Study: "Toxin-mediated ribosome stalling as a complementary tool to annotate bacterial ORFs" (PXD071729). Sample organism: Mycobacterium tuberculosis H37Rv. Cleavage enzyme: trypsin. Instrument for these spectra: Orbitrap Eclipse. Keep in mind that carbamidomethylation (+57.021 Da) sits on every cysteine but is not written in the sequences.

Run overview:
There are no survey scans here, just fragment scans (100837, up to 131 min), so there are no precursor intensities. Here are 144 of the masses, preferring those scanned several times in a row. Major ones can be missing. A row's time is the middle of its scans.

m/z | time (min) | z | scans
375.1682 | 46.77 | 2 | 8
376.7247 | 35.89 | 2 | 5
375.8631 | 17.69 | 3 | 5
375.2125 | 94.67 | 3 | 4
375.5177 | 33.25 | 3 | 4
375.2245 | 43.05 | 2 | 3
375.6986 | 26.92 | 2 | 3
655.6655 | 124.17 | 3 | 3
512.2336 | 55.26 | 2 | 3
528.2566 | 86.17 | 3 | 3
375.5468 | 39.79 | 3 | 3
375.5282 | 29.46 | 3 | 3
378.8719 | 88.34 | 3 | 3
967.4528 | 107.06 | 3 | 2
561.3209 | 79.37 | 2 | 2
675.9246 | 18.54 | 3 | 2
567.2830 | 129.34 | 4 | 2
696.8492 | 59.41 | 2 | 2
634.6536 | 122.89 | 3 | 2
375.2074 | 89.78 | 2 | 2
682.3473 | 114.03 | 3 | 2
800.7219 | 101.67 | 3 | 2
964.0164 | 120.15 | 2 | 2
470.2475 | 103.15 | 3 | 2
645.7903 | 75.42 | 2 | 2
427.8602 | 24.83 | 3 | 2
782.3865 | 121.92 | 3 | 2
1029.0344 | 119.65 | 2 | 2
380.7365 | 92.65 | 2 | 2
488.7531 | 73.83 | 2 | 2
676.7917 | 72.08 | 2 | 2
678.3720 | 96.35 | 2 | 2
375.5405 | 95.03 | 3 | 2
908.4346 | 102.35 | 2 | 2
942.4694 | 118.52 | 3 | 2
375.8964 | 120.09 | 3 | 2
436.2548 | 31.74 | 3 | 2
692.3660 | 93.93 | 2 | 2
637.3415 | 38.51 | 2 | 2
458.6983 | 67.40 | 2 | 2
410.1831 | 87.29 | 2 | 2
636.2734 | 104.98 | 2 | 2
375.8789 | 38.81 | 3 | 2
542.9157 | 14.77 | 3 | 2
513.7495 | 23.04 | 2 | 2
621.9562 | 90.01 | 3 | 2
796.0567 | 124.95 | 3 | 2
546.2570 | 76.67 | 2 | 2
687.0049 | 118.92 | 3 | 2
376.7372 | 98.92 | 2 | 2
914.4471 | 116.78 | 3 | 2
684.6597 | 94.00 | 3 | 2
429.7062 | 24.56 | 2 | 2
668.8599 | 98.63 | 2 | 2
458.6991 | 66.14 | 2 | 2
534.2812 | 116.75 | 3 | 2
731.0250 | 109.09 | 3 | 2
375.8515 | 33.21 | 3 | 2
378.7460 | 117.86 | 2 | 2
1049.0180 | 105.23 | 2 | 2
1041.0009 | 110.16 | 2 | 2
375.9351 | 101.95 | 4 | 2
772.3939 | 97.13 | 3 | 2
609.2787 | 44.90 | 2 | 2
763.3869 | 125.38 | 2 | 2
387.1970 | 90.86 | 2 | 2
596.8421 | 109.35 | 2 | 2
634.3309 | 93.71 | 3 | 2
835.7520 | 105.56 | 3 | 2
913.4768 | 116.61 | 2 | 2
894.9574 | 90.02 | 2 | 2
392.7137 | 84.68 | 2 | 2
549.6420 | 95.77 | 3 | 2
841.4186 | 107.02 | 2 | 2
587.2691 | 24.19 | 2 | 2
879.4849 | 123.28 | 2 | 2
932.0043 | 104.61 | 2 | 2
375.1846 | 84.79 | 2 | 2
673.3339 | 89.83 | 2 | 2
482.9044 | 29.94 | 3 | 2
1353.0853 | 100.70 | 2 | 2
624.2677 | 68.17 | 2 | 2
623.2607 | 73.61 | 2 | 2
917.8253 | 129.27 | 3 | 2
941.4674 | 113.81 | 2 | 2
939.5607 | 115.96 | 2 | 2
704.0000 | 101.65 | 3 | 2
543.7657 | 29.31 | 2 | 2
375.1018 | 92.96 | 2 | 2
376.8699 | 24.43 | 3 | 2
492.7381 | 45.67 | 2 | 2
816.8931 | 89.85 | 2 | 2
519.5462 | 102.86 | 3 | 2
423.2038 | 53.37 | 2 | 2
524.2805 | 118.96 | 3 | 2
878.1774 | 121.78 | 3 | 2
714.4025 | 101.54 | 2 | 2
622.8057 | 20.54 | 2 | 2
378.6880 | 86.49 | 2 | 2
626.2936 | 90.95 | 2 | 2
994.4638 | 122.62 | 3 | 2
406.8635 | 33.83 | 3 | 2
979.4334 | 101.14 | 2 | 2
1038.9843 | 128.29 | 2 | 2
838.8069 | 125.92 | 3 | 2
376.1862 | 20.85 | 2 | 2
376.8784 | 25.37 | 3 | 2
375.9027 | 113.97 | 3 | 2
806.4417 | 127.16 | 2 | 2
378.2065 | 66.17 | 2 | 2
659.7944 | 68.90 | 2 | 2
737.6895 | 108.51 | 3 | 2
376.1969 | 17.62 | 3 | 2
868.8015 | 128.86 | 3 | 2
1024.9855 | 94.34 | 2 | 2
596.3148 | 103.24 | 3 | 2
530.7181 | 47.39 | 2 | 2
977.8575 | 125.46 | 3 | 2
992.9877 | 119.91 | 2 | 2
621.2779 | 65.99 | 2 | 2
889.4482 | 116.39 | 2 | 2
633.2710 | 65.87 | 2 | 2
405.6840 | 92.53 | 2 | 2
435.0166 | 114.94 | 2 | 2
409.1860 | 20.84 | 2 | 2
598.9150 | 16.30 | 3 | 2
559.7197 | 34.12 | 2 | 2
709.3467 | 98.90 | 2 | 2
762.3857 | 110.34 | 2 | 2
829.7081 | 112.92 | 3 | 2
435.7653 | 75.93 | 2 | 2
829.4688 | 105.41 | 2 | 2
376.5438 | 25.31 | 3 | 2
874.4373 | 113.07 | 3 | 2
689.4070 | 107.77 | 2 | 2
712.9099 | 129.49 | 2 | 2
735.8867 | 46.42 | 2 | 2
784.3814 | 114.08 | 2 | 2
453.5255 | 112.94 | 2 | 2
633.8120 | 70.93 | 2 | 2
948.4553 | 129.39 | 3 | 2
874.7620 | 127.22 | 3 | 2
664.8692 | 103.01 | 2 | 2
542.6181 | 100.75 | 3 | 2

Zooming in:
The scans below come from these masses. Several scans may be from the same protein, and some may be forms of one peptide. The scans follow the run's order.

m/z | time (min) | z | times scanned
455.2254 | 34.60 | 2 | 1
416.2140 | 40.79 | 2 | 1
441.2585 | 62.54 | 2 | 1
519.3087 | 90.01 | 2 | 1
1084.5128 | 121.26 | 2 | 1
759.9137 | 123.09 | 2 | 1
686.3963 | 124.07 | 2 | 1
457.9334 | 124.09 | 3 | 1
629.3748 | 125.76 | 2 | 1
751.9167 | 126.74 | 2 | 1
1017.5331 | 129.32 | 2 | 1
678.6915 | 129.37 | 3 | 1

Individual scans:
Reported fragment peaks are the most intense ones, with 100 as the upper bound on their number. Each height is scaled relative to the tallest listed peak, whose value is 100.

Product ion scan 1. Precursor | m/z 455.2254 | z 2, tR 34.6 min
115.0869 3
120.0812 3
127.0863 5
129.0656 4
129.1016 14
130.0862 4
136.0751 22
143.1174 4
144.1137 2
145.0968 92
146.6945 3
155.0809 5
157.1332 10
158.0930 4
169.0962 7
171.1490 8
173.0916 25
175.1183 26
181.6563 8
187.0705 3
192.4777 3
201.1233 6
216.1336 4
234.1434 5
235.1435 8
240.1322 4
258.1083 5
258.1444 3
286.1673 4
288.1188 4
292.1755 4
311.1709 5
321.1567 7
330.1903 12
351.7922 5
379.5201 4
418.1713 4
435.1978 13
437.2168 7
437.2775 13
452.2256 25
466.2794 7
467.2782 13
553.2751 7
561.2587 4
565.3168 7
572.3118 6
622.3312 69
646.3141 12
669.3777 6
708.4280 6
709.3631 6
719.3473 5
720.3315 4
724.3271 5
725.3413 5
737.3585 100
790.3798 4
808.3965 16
Candidates, best first:
* TADGINYR (99%)
Source protein: Immunogenic protein MPT63 (mpt63, P9WIP1)
Peak annotations: {"Y immonium": 136.08, "a2": 145.10, "b2-H2O": 155.08, "y1-NH3": 158.09, "b2": 173.09, "y1": 175.12, "internal-AD": 187.07, "b3": 288.12, "y2-NH3": 321.16, "y3-NH3": 435.20, "y3": 452.23, "y5": 622.33, "y6-H2O": 719.35, "y6-NH3": 720.33, "y6": 737.36, "y7-H2O": 790.38, "y7": 808.40}

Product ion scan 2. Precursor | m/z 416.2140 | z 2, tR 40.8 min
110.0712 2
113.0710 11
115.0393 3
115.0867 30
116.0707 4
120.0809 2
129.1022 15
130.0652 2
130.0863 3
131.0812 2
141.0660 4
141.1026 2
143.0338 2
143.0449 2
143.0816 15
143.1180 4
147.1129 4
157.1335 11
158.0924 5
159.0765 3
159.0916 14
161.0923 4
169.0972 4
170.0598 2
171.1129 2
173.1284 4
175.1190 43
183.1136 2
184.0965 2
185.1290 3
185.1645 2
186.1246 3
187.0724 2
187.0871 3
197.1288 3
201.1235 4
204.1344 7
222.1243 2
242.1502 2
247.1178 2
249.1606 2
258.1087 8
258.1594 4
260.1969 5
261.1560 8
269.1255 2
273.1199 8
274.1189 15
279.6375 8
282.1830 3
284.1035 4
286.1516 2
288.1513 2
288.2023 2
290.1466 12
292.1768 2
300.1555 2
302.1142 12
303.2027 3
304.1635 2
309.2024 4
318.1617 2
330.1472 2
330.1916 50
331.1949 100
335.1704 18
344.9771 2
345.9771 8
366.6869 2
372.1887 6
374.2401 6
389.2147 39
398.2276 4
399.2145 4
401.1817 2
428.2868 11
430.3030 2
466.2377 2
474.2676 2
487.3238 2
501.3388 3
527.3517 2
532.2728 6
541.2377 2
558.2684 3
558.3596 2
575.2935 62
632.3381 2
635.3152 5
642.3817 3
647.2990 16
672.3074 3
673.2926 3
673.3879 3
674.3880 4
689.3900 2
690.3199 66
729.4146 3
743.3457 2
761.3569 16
Candidates, best first:
* ALDDIER (80%)
Source protein: Uncharacterized membrane protein Rv3691 (Rv3691, O69659), if the peptide is right
Peak annotations: {"a2": 157.13, "y1-NH3": 158.09, "y1": 175.12, "b2": 185.13, "y2-H2O": 286.15, "b3": 300.16, "y2": 304.16, "y4": 532.27, "y5": 647.30}
Further peaks fit a co-eluting peptide: AADWVDR (2+), giving b2 143.08, b3 258.11, y2 290.15, y3 389.21, y4 575.29, y5 690.32, y6 761.36

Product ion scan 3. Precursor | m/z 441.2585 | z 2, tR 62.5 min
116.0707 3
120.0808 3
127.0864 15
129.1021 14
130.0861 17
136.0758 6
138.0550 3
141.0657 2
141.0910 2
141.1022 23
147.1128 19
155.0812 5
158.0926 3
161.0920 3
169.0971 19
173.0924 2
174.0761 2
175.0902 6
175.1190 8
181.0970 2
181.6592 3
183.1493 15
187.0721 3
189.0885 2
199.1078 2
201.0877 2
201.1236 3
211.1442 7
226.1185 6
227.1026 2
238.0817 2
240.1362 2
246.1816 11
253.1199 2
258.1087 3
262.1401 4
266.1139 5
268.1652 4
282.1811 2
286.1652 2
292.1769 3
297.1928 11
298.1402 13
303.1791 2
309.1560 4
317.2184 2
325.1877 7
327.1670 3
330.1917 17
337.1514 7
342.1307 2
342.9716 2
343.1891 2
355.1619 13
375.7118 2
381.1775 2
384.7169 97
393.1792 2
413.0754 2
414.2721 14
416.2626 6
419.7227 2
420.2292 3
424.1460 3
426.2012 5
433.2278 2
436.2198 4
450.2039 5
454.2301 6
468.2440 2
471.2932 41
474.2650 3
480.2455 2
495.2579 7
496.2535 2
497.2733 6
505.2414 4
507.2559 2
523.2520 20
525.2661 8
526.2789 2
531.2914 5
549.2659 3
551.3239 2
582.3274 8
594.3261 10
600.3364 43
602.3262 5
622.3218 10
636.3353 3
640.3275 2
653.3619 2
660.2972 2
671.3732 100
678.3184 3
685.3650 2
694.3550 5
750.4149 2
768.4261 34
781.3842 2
Candidates, best first:
* LPAEGPAVK (99%)
Source protein: DNA-binding protein HupB (hupB, P9WMK7)
Peak annotations: {"internal-GP-CO": 127.09, "y1-H2O": 129.10, "y1-NH3": 130.09, "internal-PA-CO": 141.10, "y1": 147.11, "internal-GP": 155.08, "internal-PA": 169.10, "internal-AE-CO": 173.09, "a2": 183.15, "internal-EG": 187.07, "internal-AE": 201.09, "b2": 211.14, "internal-GPA": 226.12, "y2": 246.18, "internal-AEG": 258.11, "internal-PAV": 268.17, "b3": 282.18, "internal-PAE": 298.14, "y3": 317.22, "internal-GPAV": 325.19, "internal-PAEG": 355.16, "y8-H2O++": 375.71, "y8++": 384.72, "y4": 414.27, "b5": 468.24, "y5": 471.29, "internal-PAEGPA": 523.25, "y6-H2O": 582.33, "y6": 600.34, "b7": 636.34, "y7-H2O": 653.36, "y7": 671.37, "y8-H2O": 750.41, "y8": 768.43}
Further peaks fit a co-eluting peptide: TSYDLGAR (2+), giving y1 175.12, b2 189.09, y3 303.18, y4 416.26, y5 531.29, y6 694.36, y7 781.38

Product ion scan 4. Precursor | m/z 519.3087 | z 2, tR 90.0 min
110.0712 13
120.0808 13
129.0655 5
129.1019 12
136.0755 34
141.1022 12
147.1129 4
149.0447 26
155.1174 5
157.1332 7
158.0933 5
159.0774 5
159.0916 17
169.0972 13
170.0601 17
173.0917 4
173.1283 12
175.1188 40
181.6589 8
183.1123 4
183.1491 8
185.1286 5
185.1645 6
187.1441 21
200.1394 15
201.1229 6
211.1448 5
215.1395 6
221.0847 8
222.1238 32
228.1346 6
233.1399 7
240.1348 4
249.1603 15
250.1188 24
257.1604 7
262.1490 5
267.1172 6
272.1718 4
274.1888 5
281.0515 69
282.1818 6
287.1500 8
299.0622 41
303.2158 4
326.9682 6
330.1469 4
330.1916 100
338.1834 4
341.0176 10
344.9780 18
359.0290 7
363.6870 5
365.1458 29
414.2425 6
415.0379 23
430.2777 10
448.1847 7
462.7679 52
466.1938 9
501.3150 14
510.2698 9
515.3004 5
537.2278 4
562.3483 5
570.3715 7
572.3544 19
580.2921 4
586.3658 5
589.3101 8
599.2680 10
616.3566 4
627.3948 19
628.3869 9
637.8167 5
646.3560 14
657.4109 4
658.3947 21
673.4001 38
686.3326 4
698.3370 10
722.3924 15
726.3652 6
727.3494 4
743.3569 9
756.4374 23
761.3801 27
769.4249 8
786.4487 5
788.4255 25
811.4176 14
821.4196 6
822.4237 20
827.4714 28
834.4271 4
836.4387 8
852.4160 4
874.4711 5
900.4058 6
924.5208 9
Compared with scan 3, the neutral mass is about 156.10 Da heavier. The peaks in common include that scan's b2 and b3. Shifted by that mass: that scan's y1 to 303.22 (y2 here), y4 to 570.37 (y5 here), y5 to 627.39 (y6 here), y6 to 756.44 (y7 here), y7 to 827.47 (y8 here).
Candidates, best first:
* LPAEGPAVKR (99%)
Source protein: DNA-binding protein HupB (hupB, P9WMK7)
Peak annotations: {"y1-NH3": 158.09, "y1": 175.12, "a2": 183.15, "b2": 211.14, "b3": 282.18, "y2": 303.22, "y8++": 414.24, "y9++": 462.77, "y5": 570.37, "y6": 627.39, "y7": 756.44, "y8": 827.47, "y9": 924.52}

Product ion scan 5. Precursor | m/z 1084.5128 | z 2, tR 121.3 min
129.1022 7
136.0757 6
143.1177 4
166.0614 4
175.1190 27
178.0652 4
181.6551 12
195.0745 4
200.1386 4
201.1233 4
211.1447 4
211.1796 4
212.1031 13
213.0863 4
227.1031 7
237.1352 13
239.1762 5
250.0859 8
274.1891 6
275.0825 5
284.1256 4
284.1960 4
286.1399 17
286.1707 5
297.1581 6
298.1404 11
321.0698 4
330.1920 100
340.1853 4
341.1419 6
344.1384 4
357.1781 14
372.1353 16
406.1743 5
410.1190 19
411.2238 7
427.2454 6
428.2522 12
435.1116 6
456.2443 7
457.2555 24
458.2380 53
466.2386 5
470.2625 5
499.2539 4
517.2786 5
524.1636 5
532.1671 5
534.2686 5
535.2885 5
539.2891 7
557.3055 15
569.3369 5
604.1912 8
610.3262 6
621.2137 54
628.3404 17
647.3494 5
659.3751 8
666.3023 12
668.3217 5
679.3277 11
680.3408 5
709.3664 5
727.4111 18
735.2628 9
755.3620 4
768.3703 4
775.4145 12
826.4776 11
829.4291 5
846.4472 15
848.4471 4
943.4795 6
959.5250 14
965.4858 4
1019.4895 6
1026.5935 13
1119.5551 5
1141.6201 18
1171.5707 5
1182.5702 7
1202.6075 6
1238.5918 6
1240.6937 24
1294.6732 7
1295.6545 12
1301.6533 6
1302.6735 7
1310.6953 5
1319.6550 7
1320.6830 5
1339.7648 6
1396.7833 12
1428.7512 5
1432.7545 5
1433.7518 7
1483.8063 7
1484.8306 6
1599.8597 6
Candidates, best first:
* VHPEALQALCTVLNPNCCA picked at isotope +1 (99%)
Source protein: Possible transcriptional regulatory protein (Probably ArsR-family) (Rv2640c, I6Y1A7)
Peak annotations: {"b2": 237.14, "y2": 250.09, "internal-PEA": 298.14, "internal-PNC": 372.14, "y3": 410.12, "internal-PEAL": 411.22, "internal-TVLN": 428.25, "internal-NCC": 435.11, "y4": 524.16, "internal-PNCC": 532.17, "b5": 534.27, "y5-NH3": 604.19, "y5": 621.21, "b6": 647.35, "y6": 735.26, "b7": 775.41, "b8-NH3": 829.43, "b8": 846.45, "b9": 959.53, "b10": 1119.56, "b11-H2O": 1202.61, "b12-H2O": 1301.65, "b12-NH3": 1302.67, "b12": 1319.66, "b13": 1432.75, "b13 iso1": 1433.75}

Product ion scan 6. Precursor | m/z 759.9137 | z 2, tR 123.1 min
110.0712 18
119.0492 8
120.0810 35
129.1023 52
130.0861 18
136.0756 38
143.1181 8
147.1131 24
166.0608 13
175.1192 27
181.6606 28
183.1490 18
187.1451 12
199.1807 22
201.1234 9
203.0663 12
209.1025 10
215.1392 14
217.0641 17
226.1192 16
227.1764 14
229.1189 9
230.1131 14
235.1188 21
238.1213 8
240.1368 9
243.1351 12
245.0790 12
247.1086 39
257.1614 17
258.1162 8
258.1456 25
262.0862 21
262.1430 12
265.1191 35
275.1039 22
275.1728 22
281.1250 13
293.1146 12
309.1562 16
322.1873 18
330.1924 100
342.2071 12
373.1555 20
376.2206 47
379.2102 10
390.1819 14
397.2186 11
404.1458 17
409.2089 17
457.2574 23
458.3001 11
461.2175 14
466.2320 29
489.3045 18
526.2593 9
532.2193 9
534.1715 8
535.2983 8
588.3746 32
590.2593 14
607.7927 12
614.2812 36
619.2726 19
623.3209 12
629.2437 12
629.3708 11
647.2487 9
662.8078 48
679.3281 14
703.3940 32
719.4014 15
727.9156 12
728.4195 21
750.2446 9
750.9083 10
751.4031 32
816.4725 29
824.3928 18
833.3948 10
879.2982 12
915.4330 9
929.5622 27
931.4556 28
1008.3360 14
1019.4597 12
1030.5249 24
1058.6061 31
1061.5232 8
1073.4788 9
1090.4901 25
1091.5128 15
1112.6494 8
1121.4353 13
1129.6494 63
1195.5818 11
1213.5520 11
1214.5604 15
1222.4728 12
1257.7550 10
Candidates, best first:
* M[+15.9949]NKAELIDVLTQK (99%)
Source protein: DNA-binding protein HupB (hupB, P9WMK7)
Peak annotations: {"y1-H2O": 129.10, "y1-NH3": 130.09, "y1": 147.11, "y2-H2O": 257.16, "y2-NH3": 258.15, "b2": 262.09, "y2": 275.17, "b3-NH3": 373.16, "y3": 376.22, "b3": 390.18, "b4-CH4SO": 397.22, "b4": 461.22, "b8++": 466.23, "y4": 489.30, "b5-CH4SO": 526.26, "y5": 588.37, "b5": 590.26, "y11++": 629.37, "y6": 703.39, "precursor-CH4SO++": 727.92, "precursor-CH4SO++ iso1": 728.42, "precursor-H2O++": 750.91, "precursor-NH3++": 751.40, "y7": 816.47, "y8": 929.56, "b8": 931.46, "b9": 1030.52, "y9": 1058.61, "y10": 1129.65, "y11": 1257.76}

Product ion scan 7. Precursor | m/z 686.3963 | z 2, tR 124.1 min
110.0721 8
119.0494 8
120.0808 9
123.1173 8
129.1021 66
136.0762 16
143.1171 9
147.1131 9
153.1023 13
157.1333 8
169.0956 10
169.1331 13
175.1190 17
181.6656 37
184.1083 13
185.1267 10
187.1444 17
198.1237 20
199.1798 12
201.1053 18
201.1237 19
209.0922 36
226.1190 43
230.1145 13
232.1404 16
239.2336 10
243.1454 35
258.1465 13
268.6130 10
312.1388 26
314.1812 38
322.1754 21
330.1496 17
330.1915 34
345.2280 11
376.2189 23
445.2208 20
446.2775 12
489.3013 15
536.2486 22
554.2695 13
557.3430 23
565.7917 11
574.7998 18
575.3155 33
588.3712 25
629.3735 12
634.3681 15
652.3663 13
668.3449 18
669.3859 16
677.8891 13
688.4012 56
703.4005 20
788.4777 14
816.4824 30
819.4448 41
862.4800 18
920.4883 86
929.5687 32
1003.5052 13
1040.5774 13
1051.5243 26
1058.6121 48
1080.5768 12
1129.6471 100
Against scan 6, this peptide measures about 147.03 Da lighter. Shared peaks include scan 6's y4, y5, y6, y7, y8, y9, y10 and y11++. Shifted by that mass: scan 6's b3 to 243.15 (b2 here), b4 to 314.18 (b3 here).
Candidates, best first:
* NKAELIDVLTQK (99%)
Source protein: DNA-binding protein HupB (hupB, P9WMK7)
Peak annotations: {"y1-H2O": 129.10, "y1": 147.11, "b2-NH3": 226.12, "b2": 243.15, "y2-NH3": 258.15, "b3": 314.18, "y3": 376.22, "y4": 489.30, "y5": 588.37, "y11++": 629.37, "b6-NH3": 652.37, "b6": 669.39, "precursor-NH3++": 677.89, "y6": 703.40, "y7": 816.48, "y8": 929.57, "y9": 1058.61, "b10-NH3": 1080.58, "y10": 1129.65}

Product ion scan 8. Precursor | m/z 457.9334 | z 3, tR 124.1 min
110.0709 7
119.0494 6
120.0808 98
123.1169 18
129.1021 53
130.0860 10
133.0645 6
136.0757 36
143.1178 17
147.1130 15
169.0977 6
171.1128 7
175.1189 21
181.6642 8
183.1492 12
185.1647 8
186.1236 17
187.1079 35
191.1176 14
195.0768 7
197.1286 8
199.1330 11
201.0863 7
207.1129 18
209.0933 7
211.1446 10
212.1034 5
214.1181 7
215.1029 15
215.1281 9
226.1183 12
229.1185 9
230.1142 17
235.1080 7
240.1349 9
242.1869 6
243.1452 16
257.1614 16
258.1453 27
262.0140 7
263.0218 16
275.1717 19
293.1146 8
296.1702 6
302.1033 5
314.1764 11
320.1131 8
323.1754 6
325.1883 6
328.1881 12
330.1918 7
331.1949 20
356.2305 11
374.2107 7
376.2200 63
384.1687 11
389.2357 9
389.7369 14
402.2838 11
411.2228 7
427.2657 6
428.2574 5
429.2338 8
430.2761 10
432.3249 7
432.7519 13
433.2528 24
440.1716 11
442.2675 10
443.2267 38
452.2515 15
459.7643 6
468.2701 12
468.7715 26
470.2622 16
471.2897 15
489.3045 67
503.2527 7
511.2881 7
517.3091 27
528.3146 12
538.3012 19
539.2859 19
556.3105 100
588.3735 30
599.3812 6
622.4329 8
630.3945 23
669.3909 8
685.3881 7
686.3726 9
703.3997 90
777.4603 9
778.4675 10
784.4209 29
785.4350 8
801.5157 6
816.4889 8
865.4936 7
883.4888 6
The same neutral mass as scan 7, in a different charge state and at about the same time. Recurring here: scan 7's b2, b6, y1, y3, y4, y5, y6 and y7.
Candidates, best first:
* NKAELIDVLTQK (99%)
Source protein: DNA-binding protein HupB (hupB, P9WMK7)
Peak annotations: {"y1-H2O": 129.10, "y1-NH3": 130.09, "y1": 147.11, "b2-NH3": 226.12, "b2": 243.15, "y2-H2O": 257.16, "y2-NH3": 258.15, "y2": 275.17, "b3-H2O": 296.17, "internal-IDV": 328.19, "y3": 376.22, "internal-DVLT": 429.23, "internal-KAEL": 442.27, "b4": 443.23, "y4-H2O": 471.29, "y4": 489.30, "a5": 528.31, "b5-H2O": 538.30, "b5-NH3": 539.29, "b5": 556.31, "y5": 588.37, "b6": 669.39, "y6-H2O": 685.39, "y6-NH3": 686.37, "y6": 703.40, "b7": 784.42, "y7": 816.49, "b8": 883.49}

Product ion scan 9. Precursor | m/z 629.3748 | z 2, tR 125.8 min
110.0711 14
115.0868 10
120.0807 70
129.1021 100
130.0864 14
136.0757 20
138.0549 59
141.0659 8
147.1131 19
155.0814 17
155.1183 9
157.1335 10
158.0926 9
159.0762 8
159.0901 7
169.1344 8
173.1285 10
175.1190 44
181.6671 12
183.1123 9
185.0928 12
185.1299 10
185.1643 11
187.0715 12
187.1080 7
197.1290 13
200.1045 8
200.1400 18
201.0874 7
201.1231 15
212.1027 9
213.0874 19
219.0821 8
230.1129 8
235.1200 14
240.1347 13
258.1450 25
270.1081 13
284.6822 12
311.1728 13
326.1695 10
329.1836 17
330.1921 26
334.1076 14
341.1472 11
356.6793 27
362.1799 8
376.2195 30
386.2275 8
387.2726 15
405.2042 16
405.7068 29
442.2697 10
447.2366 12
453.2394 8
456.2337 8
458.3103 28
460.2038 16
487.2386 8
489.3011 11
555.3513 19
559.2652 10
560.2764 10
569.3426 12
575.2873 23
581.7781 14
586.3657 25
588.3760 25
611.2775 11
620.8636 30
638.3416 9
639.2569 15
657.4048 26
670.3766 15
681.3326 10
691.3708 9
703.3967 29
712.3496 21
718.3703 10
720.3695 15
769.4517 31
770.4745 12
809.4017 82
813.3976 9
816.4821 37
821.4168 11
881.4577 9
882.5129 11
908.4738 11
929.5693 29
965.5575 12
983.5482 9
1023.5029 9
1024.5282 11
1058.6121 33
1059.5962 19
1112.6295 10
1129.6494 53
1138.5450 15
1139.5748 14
Against scan 7, the neutral mass is about 114.04 Da lighter. Recurring here: that scan's y3, y4, y5, y6, y7, y8, y9 and y10. Shifted by that mass: scan 7's b3 to 200.14 (b2 here), b6 to 555.35 (b5 here).
Candidates, best first:
* KAELIDVLTQK (99%)
Source protein: DNA-binding protein HupB (hupB, P9WMK7)
Peak annotations: {"y1-H2O": 129.10, "y1-NH3": 130.09, "y1": 147.11, "b2-NH3": 183.11, "b2": 200.14, "y2-NH3": 258.15, "b3-H2O": 311.17, "b3": 329.18, "y3": 376.22, "b4": 442.27, "y4": 489.30, "b5": 555.35, "y5": 588.38, "precursor-NH3++": 620.86, "b6": 670.38, "y6": 703.40, "b7": 769.45, "y7": 816.48, "y8": 929.57, "b9-H2O": 965.56, "y9": 1058.61, "y10-NH3": 1112.63, "y10": 1129.65}

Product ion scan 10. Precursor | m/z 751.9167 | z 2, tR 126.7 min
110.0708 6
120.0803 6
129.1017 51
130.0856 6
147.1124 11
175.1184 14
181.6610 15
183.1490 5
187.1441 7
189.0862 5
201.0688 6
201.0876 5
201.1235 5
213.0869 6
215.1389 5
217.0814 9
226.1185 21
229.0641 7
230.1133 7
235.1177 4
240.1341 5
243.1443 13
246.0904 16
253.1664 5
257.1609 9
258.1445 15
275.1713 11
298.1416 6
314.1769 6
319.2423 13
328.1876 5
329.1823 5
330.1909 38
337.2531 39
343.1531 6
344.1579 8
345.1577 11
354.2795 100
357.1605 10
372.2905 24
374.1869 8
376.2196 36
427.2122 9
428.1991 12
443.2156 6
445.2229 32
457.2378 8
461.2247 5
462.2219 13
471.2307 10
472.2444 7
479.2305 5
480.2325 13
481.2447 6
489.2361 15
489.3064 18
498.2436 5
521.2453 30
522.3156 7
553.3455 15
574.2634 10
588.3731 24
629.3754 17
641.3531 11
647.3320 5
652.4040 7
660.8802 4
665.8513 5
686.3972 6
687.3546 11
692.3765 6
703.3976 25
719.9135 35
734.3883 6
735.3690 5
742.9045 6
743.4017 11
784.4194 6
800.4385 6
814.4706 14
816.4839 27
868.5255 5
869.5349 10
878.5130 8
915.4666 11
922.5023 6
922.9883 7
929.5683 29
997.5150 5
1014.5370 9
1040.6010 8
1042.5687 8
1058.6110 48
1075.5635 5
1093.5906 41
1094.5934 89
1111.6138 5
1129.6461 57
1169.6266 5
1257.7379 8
Relative to scan 6, the neutral mass is about 15.99 Da lighter. The peaks in common include scan 6's y5, y6, y7, y8, y9, y10, y11 and y11++. Moved by the same mass: that scan's b2 to 246.09, b3 to 374.19, b4 to 445.22, b5 to 574.26, b8 to 915.47.
Candidates, best first:
* MNKAELIDVLTQK (99%)
Source protein: DNA-binding protein HupB (hupB, P9WMK7)
Peak annotations: {"y1-H2O": 129.10, "y1-NH3": 130.09, "y1": 147.11, "b2-NH3": 229.06, "b2": 246.09, "y2-H2O": 257.16, "y2-NH3": 258.14, "y2": 275.17, "internal-IDV": 328.19, "internal-KAE": 329.18, "b3-NH3": 357.16, "b3": 374.19, "y3": 376.22, "b4-H2O": 427.21, "b4-NH3": 428.20, "b4": 445.22, "y4": 489.31, "b5": 574.26, "y5": 588.37, "y11++": 629.38, "y12++": 686.40, "b6": 687.35, "y6": 703.40, "precursor-H2O++": 742.90, "precursor-NH3++": 743.40, "b7": 800.44, "y7": 816.48, "b8": 915.47, "y8": 929.57, "b9-NH3": 997.52, "b9": 1014.54, "y9-H2O": 1040.60, "y9": 1058.61, "y10": 1129.65, "y11": 1257.74}

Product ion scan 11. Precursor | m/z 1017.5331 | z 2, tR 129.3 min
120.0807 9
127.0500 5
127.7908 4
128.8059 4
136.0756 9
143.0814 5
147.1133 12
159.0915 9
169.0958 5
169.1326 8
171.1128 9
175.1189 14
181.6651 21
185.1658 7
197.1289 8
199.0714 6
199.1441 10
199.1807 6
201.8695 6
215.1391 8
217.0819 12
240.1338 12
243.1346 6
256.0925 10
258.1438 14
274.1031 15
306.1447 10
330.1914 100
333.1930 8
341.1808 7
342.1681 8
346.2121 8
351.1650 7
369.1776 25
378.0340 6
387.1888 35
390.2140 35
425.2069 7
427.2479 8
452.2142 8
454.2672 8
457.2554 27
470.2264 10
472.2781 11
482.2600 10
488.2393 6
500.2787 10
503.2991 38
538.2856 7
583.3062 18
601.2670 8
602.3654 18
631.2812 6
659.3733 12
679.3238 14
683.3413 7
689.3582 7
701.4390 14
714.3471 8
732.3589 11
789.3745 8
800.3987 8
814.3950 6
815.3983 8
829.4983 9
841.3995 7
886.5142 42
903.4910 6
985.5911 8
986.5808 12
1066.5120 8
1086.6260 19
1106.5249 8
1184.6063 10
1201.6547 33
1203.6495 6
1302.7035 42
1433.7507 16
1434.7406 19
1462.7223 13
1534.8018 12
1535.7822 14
Candidates, best first:
* LGSELTMTDTVGQVVLGWK (99%)
Source protein: Immunogenic protein MPT63 (mpt63, P9WIP1)
Peak annotations: {"y1": 147.11, "W immonium": 159.09, "b2": 171.11, "internal-LT-H2O": 197.13, "internal-SE-H2O": 199.07, "internal-VV": 199.14, "internal-LT": 215.14, "internal-SE": 217.08, "b3-H2O": 240.13, "internal-EL": 243.13, "internal-GSE-H2O": 256.09, "b3": 258.14, "internal-GSE": 274.10, "y2": 333.19, "b4-H2O": 369.18, "b4": 387.19, "y3": 390.21, "a5": 472.28, "b5-H2O": 482.26, "b5": 500.28, "y4": 503.30, "b6-H2O": 583.31, "y5": 602.37, "y6": 701.44, "b7-H2O": 714.35, "b7": 732.36, "b8-H2O": 815.40, "y7": 829.50, "y8": 886.51, "y9": 985.59, "y10": 1086.63, "y11": 1201.65, "y12": 1302.70, "y13": 1433.75, "y14": 1534.80}

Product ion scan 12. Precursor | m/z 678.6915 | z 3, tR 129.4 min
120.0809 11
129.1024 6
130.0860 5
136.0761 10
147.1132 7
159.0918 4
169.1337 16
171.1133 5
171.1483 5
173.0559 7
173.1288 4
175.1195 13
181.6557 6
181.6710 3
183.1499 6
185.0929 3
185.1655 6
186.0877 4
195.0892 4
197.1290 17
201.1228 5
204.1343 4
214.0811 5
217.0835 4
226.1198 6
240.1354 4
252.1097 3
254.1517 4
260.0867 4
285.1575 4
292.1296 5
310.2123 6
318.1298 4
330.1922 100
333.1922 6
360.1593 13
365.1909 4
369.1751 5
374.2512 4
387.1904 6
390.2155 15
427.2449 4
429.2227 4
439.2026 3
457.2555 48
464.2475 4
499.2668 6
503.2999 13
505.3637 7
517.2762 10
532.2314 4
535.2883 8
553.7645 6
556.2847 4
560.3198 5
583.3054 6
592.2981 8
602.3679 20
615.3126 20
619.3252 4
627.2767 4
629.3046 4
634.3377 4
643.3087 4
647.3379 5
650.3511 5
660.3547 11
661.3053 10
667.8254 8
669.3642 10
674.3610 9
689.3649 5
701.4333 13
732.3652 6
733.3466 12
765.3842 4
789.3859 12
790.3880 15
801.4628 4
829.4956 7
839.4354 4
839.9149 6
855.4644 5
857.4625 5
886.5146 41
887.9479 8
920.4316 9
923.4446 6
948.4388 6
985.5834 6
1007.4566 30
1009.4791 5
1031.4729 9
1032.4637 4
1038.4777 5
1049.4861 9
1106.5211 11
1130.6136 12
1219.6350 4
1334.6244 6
The same neutral mass as scan 11, at another charge and at about the same time. The peaks in common include scan 11's y2, y3, y4, y5, y6, y7, y8 and y9.
Candidates, best first:
* LGSELTMTDTVGQVVLGWK (99%)
Source protein: Immunogenic protein MPT63 (mpt63, P9WIP1)
Peak annotations: {"y1-H2O": 129.10, "y1-NH3": 130.09, "y1": 147.11, "W immonium": 159.09, "b2": 171.11, "b3-H2O": 240.14, "internal-VGQ": 285.16, "internal-TDT": 318.13, "y2": 333.19, "b4-H2O": 369.18, "b4": 387.19, "y3": 390.22, "y4": 503.30, "b6-H2O": 583.31, "y5": 602.37, "y6": 701.43, "b7": 732.37, "y7": 829.50, "y8": 886.51, "b9": 948.44, "y9": 985.58, "b10-H2O": 1031.47, "b10": 1049.49}
Further peaks fit a co-eluting peptide: DGSPVIMDLVSMDNADAKR (3+), giving b2 173.06, y1 175.12, b3 260.09, y3 374.25, y5 560.32, y6 674.36, y7 789.39, y8 920.43, y9 1007.46

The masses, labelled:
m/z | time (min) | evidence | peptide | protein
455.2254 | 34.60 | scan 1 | TADGINYR | mpt63
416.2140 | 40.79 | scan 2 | ALDDIER (uncertain) | Rv3691, if the peptide is right
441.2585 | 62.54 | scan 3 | LPAEGPAVK | hupB
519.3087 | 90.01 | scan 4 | LPAEGPAVKR | hupB
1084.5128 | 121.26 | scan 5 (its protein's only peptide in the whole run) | VHPEALQALCTVLNPNCCA picked at isotope +1 | Possible transcriptional regulatory protein (Probably ArsR-family) (I6Y1A7) (rests on one peptide)
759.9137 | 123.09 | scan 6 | M[+15.9949]NKAELIDVLTQK | hupB
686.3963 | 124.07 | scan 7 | NKAELIDVLTQK | hupB
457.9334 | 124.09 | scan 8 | NKAELIDVLTQK | hupB
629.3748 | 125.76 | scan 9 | KAELIDVLTQK | hupB
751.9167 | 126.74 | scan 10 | MNKAELIDVLTQK | hupB
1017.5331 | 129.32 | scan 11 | LGSELTMTDTVGQVVLGWK | mpt63
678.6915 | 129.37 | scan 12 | LGSELTMTDTVGQVVLGWK | mpt63

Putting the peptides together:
- Scans 1, 11 and 12: 2 peptides of Immunogenic protein MPT63 (mpt63, P9WIP1). These scans cover residues 37-55 and 100-107 of its 159 residues.
- Scans 3, 4, 6, 7, 8, 9 and 10: 5 peptides of DNA-binding protein HupB (hupB, P9WMK7). These scans cover residues 3-15 and 97-106 of its 216 residues.